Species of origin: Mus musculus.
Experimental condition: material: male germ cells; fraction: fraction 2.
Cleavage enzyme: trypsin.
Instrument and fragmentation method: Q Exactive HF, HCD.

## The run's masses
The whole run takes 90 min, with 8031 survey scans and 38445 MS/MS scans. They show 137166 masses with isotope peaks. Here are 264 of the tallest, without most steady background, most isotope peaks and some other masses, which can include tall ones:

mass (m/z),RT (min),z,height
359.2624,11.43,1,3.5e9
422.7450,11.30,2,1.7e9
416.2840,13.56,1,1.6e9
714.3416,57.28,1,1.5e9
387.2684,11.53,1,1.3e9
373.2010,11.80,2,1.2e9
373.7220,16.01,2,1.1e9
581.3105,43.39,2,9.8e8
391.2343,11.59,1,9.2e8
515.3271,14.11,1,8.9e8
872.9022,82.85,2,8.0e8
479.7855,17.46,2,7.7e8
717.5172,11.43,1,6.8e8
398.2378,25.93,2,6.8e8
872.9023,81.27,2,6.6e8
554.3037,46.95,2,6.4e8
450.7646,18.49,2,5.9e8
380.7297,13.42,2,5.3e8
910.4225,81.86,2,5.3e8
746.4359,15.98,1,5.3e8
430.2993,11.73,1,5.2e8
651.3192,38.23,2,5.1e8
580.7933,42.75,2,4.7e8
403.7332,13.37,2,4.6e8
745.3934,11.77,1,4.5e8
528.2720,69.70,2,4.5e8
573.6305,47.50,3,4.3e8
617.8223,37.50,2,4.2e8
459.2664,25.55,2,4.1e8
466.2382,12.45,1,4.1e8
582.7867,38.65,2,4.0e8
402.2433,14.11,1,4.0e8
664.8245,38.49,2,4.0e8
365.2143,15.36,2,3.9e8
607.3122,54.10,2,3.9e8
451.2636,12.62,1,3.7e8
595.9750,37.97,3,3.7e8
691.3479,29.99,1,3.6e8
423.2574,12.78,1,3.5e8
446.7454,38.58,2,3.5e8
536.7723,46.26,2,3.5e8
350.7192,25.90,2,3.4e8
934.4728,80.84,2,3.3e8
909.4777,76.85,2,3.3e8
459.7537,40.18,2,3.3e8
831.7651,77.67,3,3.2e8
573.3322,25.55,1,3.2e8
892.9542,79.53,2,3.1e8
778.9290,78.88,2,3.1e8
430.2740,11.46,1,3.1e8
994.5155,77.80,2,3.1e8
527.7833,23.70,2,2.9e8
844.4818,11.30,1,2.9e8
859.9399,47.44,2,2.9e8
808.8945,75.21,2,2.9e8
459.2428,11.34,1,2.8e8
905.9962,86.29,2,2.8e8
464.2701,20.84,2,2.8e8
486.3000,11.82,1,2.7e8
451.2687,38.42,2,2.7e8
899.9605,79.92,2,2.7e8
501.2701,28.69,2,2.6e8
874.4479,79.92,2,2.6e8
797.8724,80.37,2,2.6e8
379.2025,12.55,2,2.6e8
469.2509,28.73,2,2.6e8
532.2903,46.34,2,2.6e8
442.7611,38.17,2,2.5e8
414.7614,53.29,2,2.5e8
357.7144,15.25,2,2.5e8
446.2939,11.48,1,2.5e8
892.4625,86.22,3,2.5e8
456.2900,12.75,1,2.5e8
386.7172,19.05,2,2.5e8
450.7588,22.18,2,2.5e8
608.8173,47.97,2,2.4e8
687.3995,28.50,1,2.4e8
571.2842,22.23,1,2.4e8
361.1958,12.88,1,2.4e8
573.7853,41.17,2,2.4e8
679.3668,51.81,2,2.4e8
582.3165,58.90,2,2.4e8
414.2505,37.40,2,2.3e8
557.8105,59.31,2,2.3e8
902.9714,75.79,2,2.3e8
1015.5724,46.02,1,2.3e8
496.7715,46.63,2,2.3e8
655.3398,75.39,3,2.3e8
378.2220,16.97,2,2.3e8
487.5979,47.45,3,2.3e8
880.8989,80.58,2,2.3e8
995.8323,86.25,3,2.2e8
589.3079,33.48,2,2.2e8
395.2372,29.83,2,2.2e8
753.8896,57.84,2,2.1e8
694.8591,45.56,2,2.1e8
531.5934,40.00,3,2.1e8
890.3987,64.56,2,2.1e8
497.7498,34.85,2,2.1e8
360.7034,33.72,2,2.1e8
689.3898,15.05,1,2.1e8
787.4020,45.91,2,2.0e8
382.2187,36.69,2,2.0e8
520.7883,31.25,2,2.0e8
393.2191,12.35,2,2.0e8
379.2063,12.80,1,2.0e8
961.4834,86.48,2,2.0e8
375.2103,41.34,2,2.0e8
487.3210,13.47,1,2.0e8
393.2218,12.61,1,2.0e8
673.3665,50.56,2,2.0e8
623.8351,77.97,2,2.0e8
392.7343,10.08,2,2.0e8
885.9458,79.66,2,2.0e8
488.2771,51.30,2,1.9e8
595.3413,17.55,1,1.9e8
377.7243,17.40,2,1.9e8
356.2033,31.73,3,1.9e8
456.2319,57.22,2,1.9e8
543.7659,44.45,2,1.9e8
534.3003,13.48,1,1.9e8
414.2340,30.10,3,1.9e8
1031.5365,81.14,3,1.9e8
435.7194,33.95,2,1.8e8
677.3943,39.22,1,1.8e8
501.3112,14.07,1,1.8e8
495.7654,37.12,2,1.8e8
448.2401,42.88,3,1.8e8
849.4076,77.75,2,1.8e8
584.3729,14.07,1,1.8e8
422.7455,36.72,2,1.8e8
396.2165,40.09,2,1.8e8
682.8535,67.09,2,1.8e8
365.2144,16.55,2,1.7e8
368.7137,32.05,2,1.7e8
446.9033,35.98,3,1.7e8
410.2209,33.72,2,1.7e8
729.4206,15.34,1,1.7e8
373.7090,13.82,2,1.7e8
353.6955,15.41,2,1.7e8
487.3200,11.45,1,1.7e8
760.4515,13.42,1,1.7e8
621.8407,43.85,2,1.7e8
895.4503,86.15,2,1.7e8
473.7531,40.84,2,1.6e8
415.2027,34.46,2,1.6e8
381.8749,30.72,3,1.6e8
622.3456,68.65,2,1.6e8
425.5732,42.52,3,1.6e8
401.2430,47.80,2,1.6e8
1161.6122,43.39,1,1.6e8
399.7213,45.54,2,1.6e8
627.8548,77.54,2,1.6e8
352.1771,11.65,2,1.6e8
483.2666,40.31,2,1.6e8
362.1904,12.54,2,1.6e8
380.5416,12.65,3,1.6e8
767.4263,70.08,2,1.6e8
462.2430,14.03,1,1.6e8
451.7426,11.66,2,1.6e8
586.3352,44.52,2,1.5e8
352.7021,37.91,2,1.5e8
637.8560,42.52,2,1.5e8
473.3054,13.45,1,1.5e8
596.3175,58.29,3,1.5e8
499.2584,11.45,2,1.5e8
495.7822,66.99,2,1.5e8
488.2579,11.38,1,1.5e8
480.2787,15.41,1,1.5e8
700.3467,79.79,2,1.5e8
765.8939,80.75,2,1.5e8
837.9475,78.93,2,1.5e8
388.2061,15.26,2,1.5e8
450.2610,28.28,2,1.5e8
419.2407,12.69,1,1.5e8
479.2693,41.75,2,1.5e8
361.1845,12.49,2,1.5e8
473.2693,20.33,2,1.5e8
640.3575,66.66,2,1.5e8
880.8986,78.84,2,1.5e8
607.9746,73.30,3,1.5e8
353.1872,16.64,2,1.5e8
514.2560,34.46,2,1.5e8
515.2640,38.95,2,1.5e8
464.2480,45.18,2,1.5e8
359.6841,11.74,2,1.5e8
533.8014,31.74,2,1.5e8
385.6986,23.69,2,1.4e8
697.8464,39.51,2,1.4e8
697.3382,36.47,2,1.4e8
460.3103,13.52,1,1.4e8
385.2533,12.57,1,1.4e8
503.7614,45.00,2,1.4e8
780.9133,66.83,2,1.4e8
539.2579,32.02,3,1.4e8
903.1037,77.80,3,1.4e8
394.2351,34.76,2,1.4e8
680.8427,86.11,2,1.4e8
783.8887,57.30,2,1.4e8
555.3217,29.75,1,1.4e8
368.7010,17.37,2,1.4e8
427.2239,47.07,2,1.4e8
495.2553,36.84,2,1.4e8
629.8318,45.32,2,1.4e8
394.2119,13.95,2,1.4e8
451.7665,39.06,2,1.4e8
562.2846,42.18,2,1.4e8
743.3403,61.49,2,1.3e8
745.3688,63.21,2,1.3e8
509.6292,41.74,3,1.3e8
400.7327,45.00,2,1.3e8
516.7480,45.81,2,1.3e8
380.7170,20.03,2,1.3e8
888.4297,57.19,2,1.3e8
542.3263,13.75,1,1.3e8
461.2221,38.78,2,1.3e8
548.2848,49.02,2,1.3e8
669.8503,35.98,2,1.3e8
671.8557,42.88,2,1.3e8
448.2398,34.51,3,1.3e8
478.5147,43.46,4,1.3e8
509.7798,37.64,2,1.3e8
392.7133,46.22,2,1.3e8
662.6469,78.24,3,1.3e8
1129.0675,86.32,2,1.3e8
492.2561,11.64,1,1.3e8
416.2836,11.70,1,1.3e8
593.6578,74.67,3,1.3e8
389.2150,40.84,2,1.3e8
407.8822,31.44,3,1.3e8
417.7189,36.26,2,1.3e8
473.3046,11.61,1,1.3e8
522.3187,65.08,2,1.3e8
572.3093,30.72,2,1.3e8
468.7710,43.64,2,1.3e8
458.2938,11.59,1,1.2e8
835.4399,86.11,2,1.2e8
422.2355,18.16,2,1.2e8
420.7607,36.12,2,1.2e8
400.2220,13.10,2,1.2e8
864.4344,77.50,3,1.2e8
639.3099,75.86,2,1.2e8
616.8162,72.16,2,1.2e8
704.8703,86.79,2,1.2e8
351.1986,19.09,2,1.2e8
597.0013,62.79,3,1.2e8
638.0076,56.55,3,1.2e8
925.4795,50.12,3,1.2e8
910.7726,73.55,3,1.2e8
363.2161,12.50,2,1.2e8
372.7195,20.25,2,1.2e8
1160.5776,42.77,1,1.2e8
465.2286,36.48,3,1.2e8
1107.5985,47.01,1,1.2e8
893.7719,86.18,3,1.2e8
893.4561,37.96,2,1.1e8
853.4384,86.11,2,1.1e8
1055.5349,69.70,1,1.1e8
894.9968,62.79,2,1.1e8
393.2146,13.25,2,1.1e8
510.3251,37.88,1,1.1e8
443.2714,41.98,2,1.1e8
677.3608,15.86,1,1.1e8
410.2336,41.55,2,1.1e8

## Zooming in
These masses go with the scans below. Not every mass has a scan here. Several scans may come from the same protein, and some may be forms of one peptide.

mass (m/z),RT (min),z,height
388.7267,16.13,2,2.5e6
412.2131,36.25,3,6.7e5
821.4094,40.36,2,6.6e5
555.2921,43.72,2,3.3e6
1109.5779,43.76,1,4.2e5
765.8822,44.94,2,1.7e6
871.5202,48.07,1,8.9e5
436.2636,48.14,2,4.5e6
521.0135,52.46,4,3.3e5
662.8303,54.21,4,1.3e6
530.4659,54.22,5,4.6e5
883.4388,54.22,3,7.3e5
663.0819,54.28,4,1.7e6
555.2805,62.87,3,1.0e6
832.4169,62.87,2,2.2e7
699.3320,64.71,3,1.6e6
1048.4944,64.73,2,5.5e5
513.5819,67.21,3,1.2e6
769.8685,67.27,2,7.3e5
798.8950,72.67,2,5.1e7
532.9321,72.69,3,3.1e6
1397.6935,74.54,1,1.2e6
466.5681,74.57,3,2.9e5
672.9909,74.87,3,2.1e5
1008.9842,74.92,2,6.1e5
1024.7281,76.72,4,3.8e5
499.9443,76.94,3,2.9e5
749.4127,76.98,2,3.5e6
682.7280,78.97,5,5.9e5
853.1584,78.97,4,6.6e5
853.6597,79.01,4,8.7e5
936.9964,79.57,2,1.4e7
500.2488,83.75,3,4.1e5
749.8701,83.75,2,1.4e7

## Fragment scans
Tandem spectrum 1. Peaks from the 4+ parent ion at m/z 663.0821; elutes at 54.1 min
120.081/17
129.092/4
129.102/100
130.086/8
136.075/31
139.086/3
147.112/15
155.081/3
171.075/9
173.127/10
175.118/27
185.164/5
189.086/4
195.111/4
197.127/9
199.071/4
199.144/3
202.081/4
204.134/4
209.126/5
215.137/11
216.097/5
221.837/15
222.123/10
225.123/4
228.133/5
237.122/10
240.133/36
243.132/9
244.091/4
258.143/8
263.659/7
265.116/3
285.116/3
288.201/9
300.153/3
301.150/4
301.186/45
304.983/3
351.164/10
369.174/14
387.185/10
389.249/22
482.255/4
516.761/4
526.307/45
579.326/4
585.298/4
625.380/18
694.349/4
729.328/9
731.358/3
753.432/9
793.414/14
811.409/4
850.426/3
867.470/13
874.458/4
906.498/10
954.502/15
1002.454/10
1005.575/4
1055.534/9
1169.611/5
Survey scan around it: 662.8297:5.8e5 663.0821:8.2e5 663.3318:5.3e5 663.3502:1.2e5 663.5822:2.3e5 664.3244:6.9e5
Assignments:
| m/z | ion |
|---|---|
| 136.075 | immonium Y |
| 171.075 | int TS-H2O |
| 175.118 | y1 |
| 189.086 | int TS |
| 197.127 | int TL-H2O |
| 202.081 | int SN |
| 209.126 | y5^3 |
| 215.137 | int TL |
| 216.097 | int NT |
| 225.123 | int EL-H2O |
| 228.133 | int QV |
| 237.122 | int TY-CO |
| 240.133 | b2-H2O |
| 243.132 | int EL |
| 244.091 | int EN |
| 258.143 | b2 |
| 263.659 | y4^2 |
| 265.116 | int TY |
| 288.201 | y2 |
| 369.174 | b3-H2O |
| 387.185 | b3 |
| 389.249 | y3 |
| 482.255 | b4-H2O |
| 526.307 | y4 |
| 585.298 | y10^2 |
| 625.380 | y5 |
| 731.358 | y12^2 |
| 753.432 | y6 |
| 811.409 | b7-H2O |
| 867.470 | y7 |
| 954.502 | y8 |
| 1055.534 | y9 |
| 1169.611 | y10 |
Sequence: EKELESIKETYENTSNQVHTLR selected as M+1
How sure: almost certain
Also possible: -
Protein: Formin-like protein 3 (Fmnl3, Q6ZPF4)

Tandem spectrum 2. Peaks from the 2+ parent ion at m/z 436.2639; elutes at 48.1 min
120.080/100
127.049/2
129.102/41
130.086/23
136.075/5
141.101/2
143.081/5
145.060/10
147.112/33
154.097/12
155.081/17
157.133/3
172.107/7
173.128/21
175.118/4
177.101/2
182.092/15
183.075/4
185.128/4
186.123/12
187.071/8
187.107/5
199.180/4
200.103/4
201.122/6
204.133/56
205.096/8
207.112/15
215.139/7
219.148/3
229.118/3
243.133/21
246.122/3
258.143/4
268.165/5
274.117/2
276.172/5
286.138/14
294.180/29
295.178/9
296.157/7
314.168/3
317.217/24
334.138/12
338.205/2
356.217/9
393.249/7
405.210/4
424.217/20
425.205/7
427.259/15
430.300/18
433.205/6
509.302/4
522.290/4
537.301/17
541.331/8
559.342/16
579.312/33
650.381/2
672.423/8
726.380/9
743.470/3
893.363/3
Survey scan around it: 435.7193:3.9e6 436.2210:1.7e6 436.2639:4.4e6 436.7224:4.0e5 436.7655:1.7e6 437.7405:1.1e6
Assignments:
| m/z | ion |
|---|---|
| 129.102 | y1-H2O |
| 130.086 | y1-NH3 |
| 147.112 | y1 |
| 172.107 | a2 |
| 182.092 | b2-H2O |
| 183.075 | b2-NH3 |
| 186.123 | y2-H2O |
| 187.107 | y2-NH3 |
| 200.103 | b2 |
| 204.133 | y2 |
| 295.178 | b3-H2O |
| 296.157 | b3-NH3 |
| 314.168 | int ALE |
| 317.217 | y3 |
| 338.205 | int LEL-H2O |
| 356.217 | int LEL |
| 424.217 | b4-H2O |
| 425.205 | b4-NH3 |
| 427.259 | precursor-H2O^2 |
| 430.300 | y4 |
| 537.301 | b5-H2O |
| 541.331 | y5-H2O |
| 559.342 | y5 |
| 650.381 | b6-H2O |
| 672.423 | y6 |
Sequence: QALELLGK
How sure: almost certain
Also possible: -
Protein: Phosphatidylinositol 3-kinase catalytic subunit type 3 (Pik3c3, Q6PF93)

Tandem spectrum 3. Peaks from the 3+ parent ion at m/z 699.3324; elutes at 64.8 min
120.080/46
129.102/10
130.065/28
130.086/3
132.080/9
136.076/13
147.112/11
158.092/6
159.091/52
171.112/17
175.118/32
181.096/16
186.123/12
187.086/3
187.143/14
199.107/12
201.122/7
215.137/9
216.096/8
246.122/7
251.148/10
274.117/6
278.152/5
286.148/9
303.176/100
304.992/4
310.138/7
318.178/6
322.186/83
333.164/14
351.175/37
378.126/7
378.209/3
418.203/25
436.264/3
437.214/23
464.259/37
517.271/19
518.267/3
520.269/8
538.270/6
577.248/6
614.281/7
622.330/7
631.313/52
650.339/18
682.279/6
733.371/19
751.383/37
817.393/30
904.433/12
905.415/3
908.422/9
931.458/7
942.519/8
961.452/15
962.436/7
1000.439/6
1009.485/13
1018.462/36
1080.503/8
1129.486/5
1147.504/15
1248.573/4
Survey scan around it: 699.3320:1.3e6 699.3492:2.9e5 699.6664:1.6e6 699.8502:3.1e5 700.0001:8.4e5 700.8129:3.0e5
Assignments:
| m/z | ion |
|---|---|
| 158.092 | y1-NH3 |
| 159.091 | immonium W |
| 171.112 | int TP-CO |
| 175.118 | y1 |
| 181.096 | int TP-H2O |
| 186.123 | a2 |
| 199.107 | int TP |
| 246.122 | int SW-CO |
| 251.148 | int HL |
| 274.117 | int SW |
| 286.148 | y2-NH3 |
| 303.176 | y2 |
| 333.164 | b3-H2O |
| 351.175 | b3 |
| 418.203 | y3 |
| 436.264 | a4 |
| 464.259 | b4 |
| 517.271 | y4 |
| 614.281 | y5-NH3 |
| 631.313 | y5 |
| 650.339 | b5 |
| 733.371 | b6-H2O |
| 751.383 | b6 |
| 817.393 | y6 |
| 904.433 | y7 |
| 961.452 | y8 |
| 1018.462 | y9 |
| 1129.486 | y10-H2O |
| 1147.504 | y10 |
Sequence: NVHLWTPTEGGSWNVDQR
How sure: almost certain
Also possible: -
Protein: Glutamate-rich WD repeat-containing protein 1 (Grwd1, Q810D6)

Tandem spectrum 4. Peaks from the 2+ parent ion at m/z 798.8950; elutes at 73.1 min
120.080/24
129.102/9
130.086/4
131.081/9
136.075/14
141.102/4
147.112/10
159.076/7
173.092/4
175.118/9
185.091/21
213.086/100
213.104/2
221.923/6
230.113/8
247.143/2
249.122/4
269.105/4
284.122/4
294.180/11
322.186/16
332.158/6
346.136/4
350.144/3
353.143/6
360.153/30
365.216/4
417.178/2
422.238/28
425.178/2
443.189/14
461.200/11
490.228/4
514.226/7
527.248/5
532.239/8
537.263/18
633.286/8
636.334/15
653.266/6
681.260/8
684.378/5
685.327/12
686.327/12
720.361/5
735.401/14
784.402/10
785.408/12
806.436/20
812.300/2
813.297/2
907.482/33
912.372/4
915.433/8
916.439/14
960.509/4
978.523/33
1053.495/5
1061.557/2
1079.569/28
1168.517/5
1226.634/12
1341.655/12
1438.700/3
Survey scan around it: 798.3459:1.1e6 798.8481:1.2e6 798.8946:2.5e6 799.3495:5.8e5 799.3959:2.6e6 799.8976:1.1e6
Assignments:
| m/z | ion |
|---|---|
| 120.080 | immonium F |
| 129.102 | y1-H2O |
| 130.086 | y1-NH3 |
| 131.081 | a2 |
| 147.112 | y1 |
| 159.076 | b2 |
| 173.092 | int TA |
| 185.091 | int PD-CO |
| 213.086 | int PD |
| 249.122 | int FT |
| 284.122 | int APD |
| 294.180 | y2 |
| 353.143 | b4-H2O |
| 360.153 | int PDF |
| 365.216 | y3 |
| 422.238 | y4 |
| 461.200 | int PDFT |
| 532.239 | int PDFTA |
| 537.263 | y5 |
| 633.286 | int PDFTAT |
| 636.334 | y6 |
| 735.401 | y7 |
| 806.436 | y8 |
| 907.482 | y9 |
| 960.509 | y10-H2O |
| 978.523 | y10 |
| 1061.557 | y11-H2O |
| 1079.569 | y11 |
| 1226.634 | y12 |
| 1341.655 | y13 |
| 1438.700 | y14 |
Sequence: SAPDFTATAVVDGAFK
How sure: almost certain
Also possible: -
Protein: Peroxiredoxin-2 (Prdx2, Q61171)

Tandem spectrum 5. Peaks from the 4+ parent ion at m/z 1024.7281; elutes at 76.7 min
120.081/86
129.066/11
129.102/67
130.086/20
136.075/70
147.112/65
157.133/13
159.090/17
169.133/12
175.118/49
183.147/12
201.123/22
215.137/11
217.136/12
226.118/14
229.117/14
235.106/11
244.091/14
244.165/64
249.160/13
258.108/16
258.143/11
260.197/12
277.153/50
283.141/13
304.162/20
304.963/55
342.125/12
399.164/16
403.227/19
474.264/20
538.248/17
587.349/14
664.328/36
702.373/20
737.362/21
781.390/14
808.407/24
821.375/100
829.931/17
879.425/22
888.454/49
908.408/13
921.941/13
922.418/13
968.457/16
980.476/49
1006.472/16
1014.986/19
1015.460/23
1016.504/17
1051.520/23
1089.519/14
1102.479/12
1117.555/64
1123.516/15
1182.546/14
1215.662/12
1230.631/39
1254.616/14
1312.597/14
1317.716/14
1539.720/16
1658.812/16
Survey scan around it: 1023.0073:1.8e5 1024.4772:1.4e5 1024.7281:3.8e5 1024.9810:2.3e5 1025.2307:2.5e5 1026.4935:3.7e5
Assignments:
| m/z | ion |
|---|---|
| 120.081 | immonium F |
| 159.090 | immonium W |
| 175.118 | y1 |
| 244.091 | int GAD |
| 304.162 | y2 |
| 403.227 | y3 |
| 474.264 | y4 |
| 587.349 | y5 |
| 702.373 | y6 |
| 888.454 | y7 |
| 1016.504 | y8 |
| 1102.479 | b20-NH3^2 |
| 1117.555 | y9 |
| 1230.631 | y10 |
| 1658.812 | y14 |
Sequence: QHM(ox)APVTSVEWHPQDSGVFAASGADNQITQWDLAVER selected as M+2
How sure: highly likely
Also possible: -
Protein: Glutamate-rich WD repeat-containing protein 1 (Grwd1, Q810D6)

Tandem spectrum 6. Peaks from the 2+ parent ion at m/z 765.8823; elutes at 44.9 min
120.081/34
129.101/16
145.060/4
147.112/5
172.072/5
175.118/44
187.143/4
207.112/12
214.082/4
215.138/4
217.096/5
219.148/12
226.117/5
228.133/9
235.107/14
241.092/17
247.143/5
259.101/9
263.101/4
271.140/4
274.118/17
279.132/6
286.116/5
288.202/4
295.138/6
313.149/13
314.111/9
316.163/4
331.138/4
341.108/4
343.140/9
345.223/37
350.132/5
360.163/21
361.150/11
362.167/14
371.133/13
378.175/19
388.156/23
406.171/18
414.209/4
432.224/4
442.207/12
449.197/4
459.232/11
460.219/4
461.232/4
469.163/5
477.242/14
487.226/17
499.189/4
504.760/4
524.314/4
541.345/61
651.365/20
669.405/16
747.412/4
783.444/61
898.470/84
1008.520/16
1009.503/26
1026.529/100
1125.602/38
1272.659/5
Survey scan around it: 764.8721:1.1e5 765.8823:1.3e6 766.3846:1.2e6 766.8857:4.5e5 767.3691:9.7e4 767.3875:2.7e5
Assignments:
| m/z | ion |
|---|---|
| 120.081 | immonium F |
| 145.060 | int GS |
| 172.072 | b3 |
| 175.118 | y1 |
| 207.112 | int SF-CO |
| 217.096 | int SF-H2O |
| 219.148 | int FV-CO |
| 226.117 | int QP |
| 228.133 | int VQ |
| 235.107 | int SF |
| 241.092 | b4-H2O |
| 247.143 | int FV |
| 259.101 | b4 |
| 288.202 | y2 |
| 345.223 | y3 |
| 378.175 | a5 |
| 388.156 | b5-H2O |
| 406.171 | b5 |
| 487.226 | b6-H2O |
| 524.314 | y5-NH3 |
| 541.345 | y5 |
| 669.405 | y6 |
| 783.444 | y7 |
| 898.470 | y8 |
| 1009.503 | y9-NH3 |
| 1026.529 | y9 |
| 1125.602 | y10 |
| 1272.659 | y11 |
Sequence: GGGSFVQN(deam)NQPVGLR
How sure: almost certain
Also possible: -
Protein: Kinesin-1 heavy chain (Kif5b, Q61768)

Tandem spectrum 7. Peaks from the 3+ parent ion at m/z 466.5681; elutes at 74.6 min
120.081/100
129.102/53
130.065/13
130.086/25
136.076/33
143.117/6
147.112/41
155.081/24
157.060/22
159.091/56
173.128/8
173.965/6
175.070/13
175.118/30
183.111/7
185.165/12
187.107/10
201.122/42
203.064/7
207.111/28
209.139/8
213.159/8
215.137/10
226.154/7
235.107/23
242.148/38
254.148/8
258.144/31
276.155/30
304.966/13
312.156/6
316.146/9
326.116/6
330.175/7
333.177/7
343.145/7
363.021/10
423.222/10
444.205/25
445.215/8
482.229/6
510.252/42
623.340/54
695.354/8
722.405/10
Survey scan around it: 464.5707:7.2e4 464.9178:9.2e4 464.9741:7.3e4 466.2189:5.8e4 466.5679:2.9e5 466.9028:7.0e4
Assignments:
| m/z | ion |
|---|---|
| 120.081 | immonium F |
| 129.102 | y1-H2O |
| 130.065 | y2-NH3^2 |
| 130.086 | y1-NH3 |
| 147.112 | y1 |
| 173.128 | int TV-CO |
| 175.070 | a2 |
| 183.111 | int TV-H2O |
| 185.165 | int VL-CO |
| 201.122 | int TV |
| 203.064 | b2 |
| 207.111 | int SF-CO |
| 213.159 | int VL |
| 235.107 | int SF |
| 242.148 | int LQ |
| 258.144 | y2-H2O |
| 276.155 | y2 |
| 316.146 | b3 |
| 423.222 | y3 |
| 444.205 | b4 |
| 510.252 | y4 |
| 623.340 | y5 |
| 722.405 | y6 |
Sequence: SDLQMTVLSFEK
How sure: almost certain
Also possible: -
Protein: Ubiquitin-like modifier-activating enzyme 6 (Uba6, Q8C7R4)

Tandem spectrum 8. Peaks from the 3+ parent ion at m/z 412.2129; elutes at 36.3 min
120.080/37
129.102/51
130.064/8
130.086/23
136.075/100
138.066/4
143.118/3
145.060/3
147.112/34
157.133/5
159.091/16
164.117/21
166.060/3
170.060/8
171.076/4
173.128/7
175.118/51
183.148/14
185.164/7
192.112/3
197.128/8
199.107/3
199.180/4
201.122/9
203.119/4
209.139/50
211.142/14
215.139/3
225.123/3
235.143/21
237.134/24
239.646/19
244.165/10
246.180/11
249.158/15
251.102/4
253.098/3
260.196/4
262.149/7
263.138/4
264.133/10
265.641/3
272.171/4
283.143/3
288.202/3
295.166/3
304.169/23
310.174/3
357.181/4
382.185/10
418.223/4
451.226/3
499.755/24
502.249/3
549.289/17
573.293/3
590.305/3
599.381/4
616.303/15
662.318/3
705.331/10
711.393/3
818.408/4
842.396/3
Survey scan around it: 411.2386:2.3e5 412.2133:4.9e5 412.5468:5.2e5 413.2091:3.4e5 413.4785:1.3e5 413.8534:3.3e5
Assignments:
| m/z | ion |
|---|---|
| 120.080 | immonium F |
| 136.075 | immonium Y |
| 175.118 | y1 |
| 209.139 | a2 |
| 235.143 | int VY-CO |
| 237.134 | b2 |
| 239.646 | y3^2 |
| 263.138 | int VY |
| 295.166 | y4-H2O^2 |
| 304.169 | y4^2 |
| 382.185 | b3-H2O |
| 418.223 | y6^2 |
| 499.755 | y7^2 |
| 549.289 | y8^2 |
| 590.305 | y4-NH3 |
| 705.331 | y5-NH3 |
| 818.408 | y6-NH3 |
Sequence: HVYLDEFRR
How sure: almost certain
Also possible: -
Protein: T-cell leukemia/lymphoma protein 1A (Tcl1a, P56280)

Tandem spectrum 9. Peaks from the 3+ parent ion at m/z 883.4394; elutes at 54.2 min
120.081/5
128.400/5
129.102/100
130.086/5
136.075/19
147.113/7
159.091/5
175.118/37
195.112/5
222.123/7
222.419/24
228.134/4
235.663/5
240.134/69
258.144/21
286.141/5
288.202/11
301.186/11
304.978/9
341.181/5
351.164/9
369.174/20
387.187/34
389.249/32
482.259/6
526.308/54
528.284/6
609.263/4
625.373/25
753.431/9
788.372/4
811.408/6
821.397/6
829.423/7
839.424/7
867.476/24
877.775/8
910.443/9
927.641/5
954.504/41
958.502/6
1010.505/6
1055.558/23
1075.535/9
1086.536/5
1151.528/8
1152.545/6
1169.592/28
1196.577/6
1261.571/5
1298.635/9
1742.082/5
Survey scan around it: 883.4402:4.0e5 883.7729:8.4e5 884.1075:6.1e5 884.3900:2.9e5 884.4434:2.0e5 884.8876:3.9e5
Assignments:
| m/z | ion |
|---|---|
| 136.075 | immonium Y |
| 175.118 | y1 |
| 228.134 | int QV |
| 240.134 | b2-H2O |
| 258.144 | b2 |
| 288.202 | y2 |
| 369.174 | b3-H2O |
| 387.187 | b3 |
| 389.249 | y3 |
| 482.259 | b4-H2O |
| 526.308 | y4 |
| 528.284 | y9^2 |
| 625.373 | y5 |
| 753.431 | y6 |
| 788.372 | b13-H2O^2 |
| 811.408 | b7-H2O |
| 829.423 | b7 |
| 867.476 | y7 |
| 877.775 | precursor-NH3^3 |
| 910.443 | y15^2 |
| 954.504 | y8 |
| 1010.505 | y17^2 |
| 1055.558 | y9 |
| 1169.592 | y10 |
| 1298.635 | y11 |
Sequence: EKELESIKETYENTSNQVHTLR
How sure: almost certain
Also possible: -
Protein: Formin-like protein 3 (Fmnl3, Q6ZPF4)

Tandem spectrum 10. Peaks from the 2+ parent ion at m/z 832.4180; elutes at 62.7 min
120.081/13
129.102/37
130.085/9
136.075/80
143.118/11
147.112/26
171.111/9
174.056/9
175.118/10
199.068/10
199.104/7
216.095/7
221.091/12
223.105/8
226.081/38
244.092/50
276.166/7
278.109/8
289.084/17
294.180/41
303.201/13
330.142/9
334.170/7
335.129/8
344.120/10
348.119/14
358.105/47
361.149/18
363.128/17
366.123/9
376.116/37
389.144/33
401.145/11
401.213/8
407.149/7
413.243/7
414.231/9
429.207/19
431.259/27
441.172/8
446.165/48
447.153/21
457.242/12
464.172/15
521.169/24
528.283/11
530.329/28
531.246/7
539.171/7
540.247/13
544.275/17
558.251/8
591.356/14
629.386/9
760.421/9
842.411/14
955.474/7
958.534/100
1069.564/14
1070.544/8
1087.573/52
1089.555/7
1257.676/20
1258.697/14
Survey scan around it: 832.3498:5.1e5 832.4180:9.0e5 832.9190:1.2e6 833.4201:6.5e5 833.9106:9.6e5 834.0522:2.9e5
Assignments:
| m/z | ion |
|---|---|
| 129.102 | y1-H2O |
| 130.085 | y1-NH3 |
| 136.075 | immonium Y |
| 143.118 | int GI-CO |
| 147.112 | y1 |
| 171.111 | int GI |
| 199.104 | int PT |
| 216.095 | a2 |
| 221.091 | int YG |
| 226.081 | b2-H2O |
| 244.092 | b2 |
| 303.201 | y3 |
| 389.144 | b3-H2O |
| 407.149 | b3 |
| 414.231 | y4-NH3 |
| 431.259 | y4 |
| 446.165 | b4-H2O |
| 447.153 | b4-NH3 |
| 464.172 | b4 |
| 528.283 | int PTMVV |
| 530.329 | y5 |
| 629.386 | y6 |
| 958.534 | y9 |
| 1069.564 | y10-H2O |
| 1070.544 | y10-NH3 |
| 1087.573 | y10 |
| 1257.676 | y12 |
Sequence: ENYGIEPTMVVQGVK
How sure: almost certain
Also possible: -
Protein: Ubiquitin-like modifier-activating enzyme 6 (Uba6, Q8C7R4)

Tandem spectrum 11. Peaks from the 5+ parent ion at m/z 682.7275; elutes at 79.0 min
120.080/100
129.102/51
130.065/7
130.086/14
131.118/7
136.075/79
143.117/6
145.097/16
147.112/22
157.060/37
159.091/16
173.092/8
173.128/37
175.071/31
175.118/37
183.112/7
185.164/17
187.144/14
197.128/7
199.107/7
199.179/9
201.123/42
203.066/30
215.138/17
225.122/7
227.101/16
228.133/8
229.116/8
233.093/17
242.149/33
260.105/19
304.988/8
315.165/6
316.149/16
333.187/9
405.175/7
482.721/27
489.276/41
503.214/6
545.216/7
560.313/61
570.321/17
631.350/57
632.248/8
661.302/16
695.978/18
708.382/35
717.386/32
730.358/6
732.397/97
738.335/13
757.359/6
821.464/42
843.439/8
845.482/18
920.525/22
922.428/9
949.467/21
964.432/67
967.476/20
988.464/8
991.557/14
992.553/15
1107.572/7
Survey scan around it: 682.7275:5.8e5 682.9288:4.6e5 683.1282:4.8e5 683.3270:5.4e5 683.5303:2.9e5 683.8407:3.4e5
Assignments:
| m/z | ion |
|---|---|
| 120.080 | immonium F |
| 175.071 | a2 |
| 175.118 | y1 |
| 203.066 | b2 |
| 315.165 | int SNL |
| 316.149 | b3 |
| 489.276 | y4 |
| 560.313 | y5 |
| 631.350 | y6 |
| 732.397 | y7 |
| 843.439 | y15^2 |
| 845.482 | y8 |
| 992.553 | y9 |
| 1107.572 | y10 |
Sequence: SDLQMTVLSFEKDDDRN(deam)GHIDFITAASNLR
How sure: highly likely
Also possible: -
Protein: Ubiquitin-like modifier-activating enzyme 6 (Uba6, Q8C7R4)

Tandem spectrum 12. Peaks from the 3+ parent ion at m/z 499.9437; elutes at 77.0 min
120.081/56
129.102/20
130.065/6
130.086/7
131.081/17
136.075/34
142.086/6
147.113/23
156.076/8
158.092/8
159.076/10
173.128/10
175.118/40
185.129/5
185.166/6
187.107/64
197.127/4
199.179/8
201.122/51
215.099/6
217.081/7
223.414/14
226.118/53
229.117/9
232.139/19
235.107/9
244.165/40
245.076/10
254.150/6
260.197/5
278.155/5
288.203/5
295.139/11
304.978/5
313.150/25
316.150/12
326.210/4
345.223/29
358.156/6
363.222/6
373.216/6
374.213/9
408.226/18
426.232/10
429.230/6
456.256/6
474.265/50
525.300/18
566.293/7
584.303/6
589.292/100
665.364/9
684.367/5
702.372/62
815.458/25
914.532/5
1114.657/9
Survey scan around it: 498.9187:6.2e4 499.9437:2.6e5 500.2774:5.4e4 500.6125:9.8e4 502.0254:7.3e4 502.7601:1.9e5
Assignments:
| m/z | ion |
|---|---|
| 131.081 | a2 |
| 158.092 | y1-NH3 |
| 159.076 | b2 |
| 173.128 | int SL-CO |
| 175.118 | y1 |
| 201.122 | int SL |
| 217.081 | int DE-CO |
| 226.118 | int PQ |
| 229.117 | int LD |
| 232.139 | y2 |
| 245.076 | int DE |
| 295.139 | int SPQ-H2O |
| 313.150 | int SPQ |
| 345.223 | y3 |
| 426.232 | int PQSL |
| 456.256 | y4-H2O |
| 474.265 | y4 |
| 525.300 | int PQSLV |
| 566.293 | b6-H2O |
| 584.303 | b6 |
| 589.292 | y5 |
| 665.364 | b7-H2O |
| 684.367 | y6-H2O |
| 702.372 | y6 |
| 815.458 | y7 |
| 914.532 | y8 |
Sequence: ASPQSLVILDELGR
How sure: almost certain
Also possible: -
Protein: DNA mismatch repair protein (Msh3, A0A087WQ16)

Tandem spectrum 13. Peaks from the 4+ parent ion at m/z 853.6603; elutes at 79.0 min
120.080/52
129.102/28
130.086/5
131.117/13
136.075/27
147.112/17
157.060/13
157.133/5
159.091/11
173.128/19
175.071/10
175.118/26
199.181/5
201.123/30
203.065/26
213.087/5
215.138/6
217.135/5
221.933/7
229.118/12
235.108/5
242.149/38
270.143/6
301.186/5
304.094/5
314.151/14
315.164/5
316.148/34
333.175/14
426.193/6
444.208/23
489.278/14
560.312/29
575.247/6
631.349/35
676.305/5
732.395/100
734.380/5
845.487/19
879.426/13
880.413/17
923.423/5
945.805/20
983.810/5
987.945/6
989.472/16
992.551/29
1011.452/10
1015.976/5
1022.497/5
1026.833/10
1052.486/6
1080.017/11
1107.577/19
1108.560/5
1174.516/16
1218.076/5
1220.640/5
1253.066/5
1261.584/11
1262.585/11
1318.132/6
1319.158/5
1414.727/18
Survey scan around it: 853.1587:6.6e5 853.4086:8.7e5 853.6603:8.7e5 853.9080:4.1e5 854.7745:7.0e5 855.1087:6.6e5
Assignments:
| m/z | ion |
|---|---|
| 120.080 | immonium F |
| 173.128 | int TV-CO |
| 175.071 | a2 |
| 175.118 | y1 |
| 201.123 | int TV |
| 203.065 | b2 |
| 215.138 | int IT |
| 229.118 | int DL |
| 235.108 | int SF |
| 242.149 | int LQ |
| 315.164 | int SNL |
| 316.148 | b3 |
| 426.193 | b4-H2O |
| 444.208 | b4 |
| 489.278 | y4 |
| 560.312 | y5 |
| 575.247 | b5 |
| 631.349 | y6 |
| 676.305 | b6 |
| 732.395 | y7 |
| 845.487 | y8 |
| 945.805 | y25^3 |
| 989.472 | y26^3 |
| 992.551 | y9 |
| 1015.976 | y18^2 |
| 1080.017 | y19^2 |
| 1107.577 | y10 |
| 1218.076 | y21^2 |
| 1220.640 | y11 |
| 1253.066 | y22-NH3^2 |
| 1261.584 | y22^2 |
| 1318.132 | y23^2 |
| 1414.727 | y13 |
Sequence: SDLQMTVLSFEKDDDRN(deam)GHIDFITAASNLR selected as M+2
How sure: highly likely
Also possible: -
Protein: Ubiquitin-like modifier-activating enzyme 6 (Uba6, Q8C7R4)

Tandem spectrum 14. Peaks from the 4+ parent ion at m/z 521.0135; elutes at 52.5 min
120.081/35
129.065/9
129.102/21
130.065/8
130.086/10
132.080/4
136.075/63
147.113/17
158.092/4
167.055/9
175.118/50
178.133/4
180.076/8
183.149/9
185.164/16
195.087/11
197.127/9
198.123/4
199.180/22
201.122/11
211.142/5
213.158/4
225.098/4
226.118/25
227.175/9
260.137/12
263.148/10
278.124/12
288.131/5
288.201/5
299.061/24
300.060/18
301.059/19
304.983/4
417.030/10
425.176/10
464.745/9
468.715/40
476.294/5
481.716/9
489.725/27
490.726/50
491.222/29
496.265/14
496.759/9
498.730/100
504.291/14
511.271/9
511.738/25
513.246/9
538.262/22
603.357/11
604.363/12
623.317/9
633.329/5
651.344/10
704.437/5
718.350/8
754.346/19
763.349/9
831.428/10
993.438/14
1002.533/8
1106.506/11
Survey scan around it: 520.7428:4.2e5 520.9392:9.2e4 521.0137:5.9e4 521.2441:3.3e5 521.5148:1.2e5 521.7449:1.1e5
Assignments:
| m/z | ion |
|---|---|
| 136.075 | immonium Y |
| 158.092 | y1-NH3 |
| 175.118 | y1 |
| 195.087 | b2 |
| 278.124 | b3-H2O |
| 425.176 | b4 |
| 513.246 | y4 |
| 538.262 | b5 |
| 633.329 | b6-H2O |
| 651.344 | b6 |
| 763.349 | y6 |
| 993.438 | y8 |
| 1106.506 | y9 |
Sequence: GHTEIIVPQLTESYNSHR
How sure: almost certain
Also possible: -
Protein: Ubiquitin-like modifier-activating enzyme 6 (Uba6, Q8C7R4)

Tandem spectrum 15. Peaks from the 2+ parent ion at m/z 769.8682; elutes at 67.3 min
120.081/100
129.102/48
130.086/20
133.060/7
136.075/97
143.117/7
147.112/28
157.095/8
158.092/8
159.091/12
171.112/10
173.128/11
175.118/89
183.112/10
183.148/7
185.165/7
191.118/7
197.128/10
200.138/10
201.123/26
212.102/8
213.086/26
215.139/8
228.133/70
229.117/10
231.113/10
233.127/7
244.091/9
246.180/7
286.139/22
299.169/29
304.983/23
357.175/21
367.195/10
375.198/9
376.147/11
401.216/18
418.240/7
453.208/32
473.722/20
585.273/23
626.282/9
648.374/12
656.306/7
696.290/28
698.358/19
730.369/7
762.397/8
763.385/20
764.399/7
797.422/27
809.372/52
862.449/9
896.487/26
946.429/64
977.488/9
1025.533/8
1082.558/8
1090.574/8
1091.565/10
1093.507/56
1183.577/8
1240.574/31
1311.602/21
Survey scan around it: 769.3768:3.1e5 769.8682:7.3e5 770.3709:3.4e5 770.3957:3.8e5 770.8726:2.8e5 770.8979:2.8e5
Assignments:
| m/z | ion |
|---|---|
| 120.081 | immonium F |
| 129.102 | int GV-CO |
| 136.075 | immonium Y |
| 143.117 | int VA-CO |
| 157.095 | int GV |
| 158.092 | y1-NH3 |
| 171.112 | int VA |
| 175.118 | y1 |
| 200.138 | a3 |
| 228.133 | b3 |
| 244.091 | int QD |
| 299.169 | b4 |
| 357.175 | int LQD |
| 375.198 | int GVAF |
| 453.208 | y3 |
| 473.722 | y7^2 |
| 656.306 | y10^2 |
| 696.290 | y5 |
| 730.369 | b7 |
| 809.372 | y6 |
| 946.429 | y7 |
| 1093.507 | y8 |
| 1240.574 | y9 |
| 1311.602 | y10 |
Sequence: AGVAFFHLQDYDR
How sure: almost certain
Also possible: -
Protein: Tetratricopeptide repeat protein 9C (Ttc9c, Q810A3)

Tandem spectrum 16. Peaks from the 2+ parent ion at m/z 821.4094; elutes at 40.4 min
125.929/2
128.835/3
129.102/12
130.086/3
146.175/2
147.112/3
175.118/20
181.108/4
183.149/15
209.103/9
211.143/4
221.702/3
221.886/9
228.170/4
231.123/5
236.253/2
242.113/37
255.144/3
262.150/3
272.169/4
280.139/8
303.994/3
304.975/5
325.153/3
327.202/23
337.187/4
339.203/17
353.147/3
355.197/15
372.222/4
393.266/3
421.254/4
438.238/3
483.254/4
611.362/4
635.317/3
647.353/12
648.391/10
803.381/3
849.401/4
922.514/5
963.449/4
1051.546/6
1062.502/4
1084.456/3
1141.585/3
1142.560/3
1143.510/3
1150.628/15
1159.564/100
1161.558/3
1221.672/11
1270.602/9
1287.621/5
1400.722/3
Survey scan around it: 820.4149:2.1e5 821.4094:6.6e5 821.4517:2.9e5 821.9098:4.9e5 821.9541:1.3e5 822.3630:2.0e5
Assignments:
| m/z | ion |
|---|---|
| 175.118 | y1 |
| 183.149 | int PL-CO |
| 211.143 | int PL |
| 242.113 | b3 |
| 262.150 | y2 |
| 327.202 | a4 |
| 337.187 | b4-H2O |
| 339.203 | int PLQ |
| 355.197 | b4 |
| 483.254 | b5 |
| 635.317 | y12-H2O^2 |
| 647.353 | y6 |
| 849.401 | y8 |
| 963.449 | y9 |
| 1062.502 | y10 |
| 1159.564 | y11 |
| 1270.602 | y12-NH3 |
| 1287.621 | y12 |
| 1400.722 | y13 |
Sequence: SGPLQPVNSDSALNSR
How sure: almost certain
Also possible: -
Protein: Rac GTPase-activating protein 1 (Racgap1, Q9WVM1)

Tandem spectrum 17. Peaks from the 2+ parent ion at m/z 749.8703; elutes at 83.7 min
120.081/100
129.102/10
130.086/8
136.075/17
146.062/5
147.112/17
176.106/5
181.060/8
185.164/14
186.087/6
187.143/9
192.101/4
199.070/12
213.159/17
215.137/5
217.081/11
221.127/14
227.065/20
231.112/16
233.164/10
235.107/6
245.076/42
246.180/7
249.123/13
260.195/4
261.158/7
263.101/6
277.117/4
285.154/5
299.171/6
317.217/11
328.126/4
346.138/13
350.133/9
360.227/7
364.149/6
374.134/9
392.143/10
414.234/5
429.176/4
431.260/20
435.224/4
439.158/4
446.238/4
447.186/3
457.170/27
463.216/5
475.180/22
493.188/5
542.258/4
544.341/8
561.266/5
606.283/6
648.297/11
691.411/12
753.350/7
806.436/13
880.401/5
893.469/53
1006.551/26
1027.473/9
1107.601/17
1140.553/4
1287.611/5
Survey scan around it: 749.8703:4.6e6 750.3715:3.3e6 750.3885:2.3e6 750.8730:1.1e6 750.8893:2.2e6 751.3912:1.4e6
Assignments:
| m/z | ion |
|---|---|
| 120.081 | immonium F |
| 129.102 | y1-H2O |
| 130.086 | y1-NH3 |
| 147.112 | y1 |
| 186.087 | int NA |
| 187.143 | int TL-CO |
| 215.137 | int TL |
| 217.081 | a2 |
| 221.127 | int FT-CO |
| 227.065 | b2-H2O |
| 231.112 | int FT-H2O |
| 233.164 | int FI-CO |
| 235.107 | int DF-CO |
| 245.076 | b2 |
| 246.180 | y2 |
| 249.123 | int FT |
| 261.158 | int FI |
| 263.101 | int DF |
| 285.154 | int NAV |
| 299.171 | int INA |
| 317.217 | y3 |
| 350.133 | int SDF |
| 364.149 | a3 |
| 374.134 | b3-H2O |
| 392.143 | b3 |
| 414.234 | y4-NH3 |
| 431.260 | y4 |
| 446.238 | int FINA |
| 463.216 | int LSDF |
| 475.180 | b4-H2O |
| 493.188 | b4 |
| 544.341 | y5 |
| 691.411 | y6 |
| 806.436 | y7 |
| 893.469 | y8 |
| 1006.551 | y9 |
| 1107.601 | y10 |
Sequence: EDFTLSDFINAVK
How sure: almost certain
Also possible: -
Protein: Ubiquitin-like modifier-activating enzyme 6 (Uba6, Q8C7R4)
Probable co-eluting peptide: VLFLFEFEEQAK, charge 2, m/z 750.39; its peaks: b2 213.159, b3 360.227, y7 880.401, y8 1027.473, y9 1140.553

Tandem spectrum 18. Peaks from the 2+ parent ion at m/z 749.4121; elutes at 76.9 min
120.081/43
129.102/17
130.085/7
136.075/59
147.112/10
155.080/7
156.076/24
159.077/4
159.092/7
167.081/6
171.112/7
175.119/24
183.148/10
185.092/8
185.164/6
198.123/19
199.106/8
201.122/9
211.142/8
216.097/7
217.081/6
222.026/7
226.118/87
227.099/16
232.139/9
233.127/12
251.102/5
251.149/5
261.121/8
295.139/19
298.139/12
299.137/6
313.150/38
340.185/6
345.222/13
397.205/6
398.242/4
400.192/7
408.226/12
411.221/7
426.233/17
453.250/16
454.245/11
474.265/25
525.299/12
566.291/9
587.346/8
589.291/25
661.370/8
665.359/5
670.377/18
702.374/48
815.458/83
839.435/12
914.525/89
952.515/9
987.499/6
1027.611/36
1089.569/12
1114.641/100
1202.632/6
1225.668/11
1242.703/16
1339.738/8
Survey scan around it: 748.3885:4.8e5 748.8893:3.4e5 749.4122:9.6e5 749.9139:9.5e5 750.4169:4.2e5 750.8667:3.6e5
Same neutral mass as scan 12, at another charge and at about the same time. Recurring here: scan 12's y1, y2, y3, y4, y5, y6, y7 and y8.
Assignments:
| m/z | ion |
|---|---|
| 159.077 | b2 |
| 167.081 | int SP-H2O |
| 171.112 | int LG |
| 175.119 | y1 |
| 185.092 | int SP |
| 198.123 | int PQ-CO |
| 201.122 | int SL |
| 216.097 | int QS |
| 226.118 | int PQ |
| 232.139 | y2 |
| 295.139 | int SPQ-H2O |
| 313.150 | int SPQ |
| 345.222 | y3 |
| 426.233 | int PQSL |
| 474.265 | y4 |
| 525.299 | int PQSLV |
| 566.291 | b6-H2O |
| 589.291 | y5 |
| 661.370 | y12-H2O^2 |
| 665.359 | b7-H2O |
| 670.377 | y12^2 |
| 702.374 | y6 |
| 815.458 | y7 |
| 914.525 | y8 |
| 1027.611 | y9 |
| 1114.641 | y10 |
| 1225.668 | y11-NH3 |
| 1242.703 | y11 |
| 1339.738 | y12 |
Sequence: ASPQSLVILDELGR
How sure: almost certain
Also possible: -
Protein: DNA mismatch repair protein (Msh3, A0A087WQ16)

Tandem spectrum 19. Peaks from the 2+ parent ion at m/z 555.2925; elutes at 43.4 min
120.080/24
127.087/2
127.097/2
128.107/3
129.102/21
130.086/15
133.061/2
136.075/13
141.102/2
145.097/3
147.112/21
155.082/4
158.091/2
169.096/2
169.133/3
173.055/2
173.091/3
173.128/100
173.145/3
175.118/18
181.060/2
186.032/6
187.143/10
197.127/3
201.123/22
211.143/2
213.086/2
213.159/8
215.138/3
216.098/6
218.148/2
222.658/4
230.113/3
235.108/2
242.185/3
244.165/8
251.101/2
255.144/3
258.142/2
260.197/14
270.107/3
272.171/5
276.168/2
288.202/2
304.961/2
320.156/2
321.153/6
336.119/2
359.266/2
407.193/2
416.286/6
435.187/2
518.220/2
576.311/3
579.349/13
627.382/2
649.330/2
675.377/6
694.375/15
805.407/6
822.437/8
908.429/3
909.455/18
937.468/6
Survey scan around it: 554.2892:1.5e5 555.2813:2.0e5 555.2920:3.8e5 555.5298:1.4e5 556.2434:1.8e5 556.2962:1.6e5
Assignments:
| m/z | ion |
|---|---|
| 129.102 | y1-H2O |
| 130.086 | y1-NH3 |
| 136.075 | immonium Y |
| 147.112 | y1 |
| 173.128 | a2 |
| 201.123 | b2 |
| 213.159 | int VL |
| 216.098 | int SQ |
| 242.185 | y2-H2O |
| 260.197 | y2 |
| 336.119 | int N(deam)YG |
| 359.266 | y3 |
| 416.286 | y4 |
| 435.187 | int N(deam)YGV |
| 579.349 | y5 |
| 694.375 | y6 |
| 805.407 | y7-NH3 |
| 822.437 | y7 |
| 909.455 | y8 |
Sequence: SLSQN(deam)YGVLK
How sure: almost certain
Also possible: -
Protein: Peroxiredoxin-2 (Prdx2, Q61171)

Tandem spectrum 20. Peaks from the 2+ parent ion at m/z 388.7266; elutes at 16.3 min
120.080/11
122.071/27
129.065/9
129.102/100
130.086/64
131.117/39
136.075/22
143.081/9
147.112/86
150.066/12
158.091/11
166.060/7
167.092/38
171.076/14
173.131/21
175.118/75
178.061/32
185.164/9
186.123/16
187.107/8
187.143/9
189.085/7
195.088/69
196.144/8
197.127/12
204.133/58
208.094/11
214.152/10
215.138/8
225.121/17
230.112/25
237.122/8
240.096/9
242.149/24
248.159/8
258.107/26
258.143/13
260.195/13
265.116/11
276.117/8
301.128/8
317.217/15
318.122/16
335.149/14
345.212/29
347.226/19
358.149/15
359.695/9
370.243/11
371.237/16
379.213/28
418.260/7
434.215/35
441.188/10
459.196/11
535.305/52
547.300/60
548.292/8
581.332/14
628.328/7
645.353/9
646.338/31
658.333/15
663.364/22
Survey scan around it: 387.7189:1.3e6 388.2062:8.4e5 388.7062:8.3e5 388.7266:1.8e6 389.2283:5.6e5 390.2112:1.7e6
Assignments:
| m/z | ion |
|---|---|
| 129.102 | y1-H2O |
| 130.086 | y1-NH3 |
| 147.112 | y1 |
| 214.152 | a2 |
| 225.121 | b2-NH3 |
| 242.149 | b2 |
| 258.107 | int STS-H2O |
| 260.195 | y2 |
| 276.117 | int STS |
| 347.226 | y3 |
| 535.305 | y5 |
| 645.353 | y6-H2O |
| 646.338 | y6-NH3 |
| 663.364 | y6 |
Sequence: LQSTSIK
How sure: more likely than not
Also possible: LQSTSLK (less likely)
Leucine and isoleucine cannot be told apart here.
Protein: Integrator complex subunit 7 (Ints7, Q7TQK1) (or a close relative)

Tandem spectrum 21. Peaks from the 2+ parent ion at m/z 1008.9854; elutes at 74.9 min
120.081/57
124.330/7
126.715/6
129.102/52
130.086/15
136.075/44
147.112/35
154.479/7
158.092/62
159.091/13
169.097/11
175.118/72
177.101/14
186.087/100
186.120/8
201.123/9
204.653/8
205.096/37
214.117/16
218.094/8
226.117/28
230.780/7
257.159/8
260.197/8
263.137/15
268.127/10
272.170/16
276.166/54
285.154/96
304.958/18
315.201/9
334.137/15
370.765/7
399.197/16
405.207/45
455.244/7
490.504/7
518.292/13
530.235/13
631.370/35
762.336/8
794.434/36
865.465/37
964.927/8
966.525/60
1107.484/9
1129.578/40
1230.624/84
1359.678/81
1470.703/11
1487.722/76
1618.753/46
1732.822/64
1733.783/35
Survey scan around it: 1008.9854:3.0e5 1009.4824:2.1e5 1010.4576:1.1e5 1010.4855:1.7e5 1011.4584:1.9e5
Assignments:
| m/z | ion |
|---|---|
| 136.075 | immonium Y |
| 158.092 | a2 |
| 175.118 | y1 |
| 186.087 | b2 |
| 214.117 | int VN |
| 257.159 | a3 |
| 268.127 | b3-NH3 |
| 276.166 | y2 |
| 285.154 | b3 |
| 399.197 | b4 |
| 405.207 | y3 |
| 518.292 | y4 |
| 530.235 | b5 |
| 631.370 | y5 |
| 794.434 | y6 |
| 865.465 | y7 |
| 966.525 | y8 |
| 1129.578 | y9 |
| 1230.624 | y10 |
| 1359.678 | y11 |
| 1470.703 | y12-NH3 |
| 1487.722 | y12 |
| 1618.753 | y13 |
| 1732.822 | y14 |
Sequence: NAVNMQETYTAYLIETR
How sure: almost certain
Also possible: -
Protein: Sorting nexin-4 (Snx4, Q91YJ2)

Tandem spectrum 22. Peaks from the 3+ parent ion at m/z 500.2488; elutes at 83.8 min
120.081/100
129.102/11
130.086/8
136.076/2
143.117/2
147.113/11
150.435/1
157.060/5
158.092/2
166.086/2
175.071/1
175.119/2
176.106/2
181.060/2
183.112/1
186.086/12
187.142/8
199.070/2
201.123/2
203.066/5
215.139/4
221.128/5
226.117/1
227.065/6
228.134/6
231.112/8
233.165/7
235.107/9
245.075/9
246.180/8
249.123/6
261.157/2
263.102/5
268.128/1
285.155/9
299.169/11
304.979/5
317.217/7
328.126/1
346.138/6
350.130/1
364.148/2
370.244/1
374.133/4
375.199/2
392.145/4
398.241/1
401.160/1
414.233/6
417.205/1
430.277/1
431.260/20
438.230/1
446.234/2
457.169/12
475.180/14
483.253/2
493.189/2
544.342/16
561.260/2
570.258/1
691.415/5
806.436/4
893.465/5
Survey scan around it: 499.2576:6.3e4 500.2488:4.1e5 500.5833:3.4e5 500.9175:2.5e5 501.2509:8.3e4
Same neutral mass as scan 17, in a different charge state and at about the same time. Shared peaks include that scan's y1, y2, y3, y4, y5, y6, y7 and y8.
Assignments:
| m/z | ion |
|---|---|
| 120.081 | immonium F |
| 129.102 | y1-H2O |
| 130.086 | y1-NH3 |
| 147.113 | y1 |
| 158.092 | int NA-CO |
| 175.071 | int SD-CO |
| 183.112 | int LS-H2O |
| 186.086 | int NA |
| 187.142 | int TL-CO |
| 201.123 | int LS |
| 203.066 | int SD |
| 215.139 | int TL |
| 221.128 | int FT-CO |
| 227.065 | b2-H2O |
| 228.134 | int IN |
| 231.112 | int FT-H2O |
| 233.165 | int FI-CO |
| 235.107 | int DF-CO |
| 245.075 | b2 |
| 246.180 | y2 |
| 249.123 | int FT |
| 261.157 | int FI |
| 263.102 | int DF |
| 285.155 | int NAV |
| 299.169 | int INA |
| 317.217 | y3 |
| 350.130 | int SDF |
| 364.148 | a3 |
| 374.133 | b3-H2O |
| 375.199 | int FIN |
| 392.145 | b3 |
| 398.241 | int INAV |
| 414.233 | y4-NH3 |
| 431.260 | y4 |
| 438.230 | y8-H2O^2 |
| 475.180 | b4-H2O |
| 493.189 | b4 |
| 544.342 | y5 |
| 691.415 | y6 |
| 806.436 | y7 |
| 893.465 | y8 |
Sequence: EDFTLSDFINAVK
How sure: almost certain
Also possible: -
Protein: Ubiquitin-like modifier-activating enzyme 6 (Uba6, Q8C7R4)

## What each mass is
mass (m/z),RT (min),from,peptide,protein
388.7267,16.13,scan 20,LQSTSIK (I or L uncertain),Ints7 (or a close relative)
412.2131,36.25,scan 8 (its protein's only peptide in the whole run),HVYLDEFRR,Tcl1a (rests on one peptide)
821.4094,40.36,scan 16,SGPLQPVNSDSALNSR,Racgap1
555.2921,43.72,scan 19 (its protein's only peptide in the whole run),SLSQN(deam)YGVLK,Prdx2 (rests on one peptide)
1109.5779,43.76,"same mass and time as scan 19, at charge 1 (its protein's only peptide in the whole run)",SLSQN(deam)YGVLK,Prdx2 (rests on one peptide)
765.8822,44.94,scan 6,GGGSFVQN(deam)NQPVGLR,Kif5b
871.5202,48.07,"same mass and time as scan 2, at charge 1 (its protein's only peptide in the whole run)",QALELLGK,Pik3c3 (rests on one peptide)
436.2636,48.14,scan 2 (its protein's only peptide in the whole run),QALELLGK,Pik3c3 (rests on one peptide)
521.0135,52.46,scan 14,GHTEIIVPQLTESYNSHR,Uba6
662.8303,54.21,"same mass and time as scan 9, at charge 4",EKELESIKETYENTSNQVHTLR,Fmnl3
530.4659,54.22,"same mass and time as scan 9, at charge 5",EKELESIKETYENTSNQVHTLR,Fmnl3
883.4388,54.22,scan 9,EKELESIKETYENTSNQVHTLR,Fmnl3
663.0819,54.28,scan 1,EKELESIKETYENTSNQVHTLR selected as M+1,Fmnl3
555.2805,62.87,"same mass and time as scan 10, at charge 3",ENYGIEPTMVVQGVK,Uba6
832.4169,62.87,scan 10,ENYGIEPTMVVQGVK,Uba6
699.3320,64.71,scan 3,NVHLWTPTEGGSWNVDQR,Grwd1
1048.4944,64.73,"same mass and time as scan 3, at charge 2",NVHLWTPTEGGSWNVDQR,Grwd1
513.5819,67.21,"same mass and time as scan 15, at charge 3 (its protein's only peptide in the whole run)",AGVAFFHLQDYDR,Ttc9c (rests on one peptide)
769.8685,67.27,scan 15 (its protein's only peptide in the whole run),AGVAFFHLQDYDR,Ttc9c (rests on one peptide)
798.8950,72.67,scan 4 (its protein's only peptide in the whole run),SAPDFTATAVVDGAFK,Prdx2 (rests on one peptide)
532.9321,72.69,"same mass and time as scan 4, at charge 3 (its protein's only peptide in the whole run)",SAPDFTATAVVDGAFK,Prdx2 (rests on one peptide)
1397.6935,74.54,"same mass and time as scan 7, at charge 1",SDLQMTVLSFEK,Uba6
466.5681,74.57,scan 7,SDLQMTVLSFEK,Uba6
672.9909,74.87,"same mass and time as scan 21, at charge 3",NAVNMQETYTAYLIETR,Snx4
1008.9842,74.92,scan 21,NAVNMQETYTAYLIETR,Snx4
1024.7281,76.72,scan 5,QHM(ox)APVTSVEWHPQDSGVFAASGADNQITQWDLAVER selected as M+2,Grwd1
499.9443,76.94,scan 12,ASPQSLVILDELGR,Msh3
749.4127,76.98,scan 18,ASPQSLVILDELGR,Msh3
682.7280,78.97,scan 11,SDLQMTVLSFEKDDDRN(deam)GHIDFITAASNLR,Uba6
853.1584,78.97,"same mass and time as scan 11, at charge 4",SDLQMTVLSFEKDDDRN(deam)GHIDFITAASNLR,Uba6
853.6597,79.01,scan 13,SDLQMTVLSFEKDDDRN(deam)GHIDFITAASNLR selected as M+2,Uba6
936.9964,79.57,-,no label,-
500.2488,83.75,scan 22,EDFTLSDFINAVK,Uba6
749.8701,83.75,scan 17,EDFTLSDFINAVK,Uba6

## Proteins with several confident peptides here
- Scans 3 and 5: 2 peptides of Glutamate-rich WD repeat-containing protein 1 (Grwd1, Q810D6). These scans cover residues 238-255 and 351-387 of its 446 residues.
- Scans 4 and 19: 2 peptides of Peroxiredoxin-2 (Prdx2, Q61171). These scans cover residues 11-26 and 110-119 of its 198 residues.
- Scans 7, 10, 11, 13, 14, 17 and 22: 5 peptides of Ubiquitin-like modifier-activating enzyme 6 (Uba6, Q8C7R4). These scans cover residues 598-615, 840-869 and 964-991 of its 1053 residues.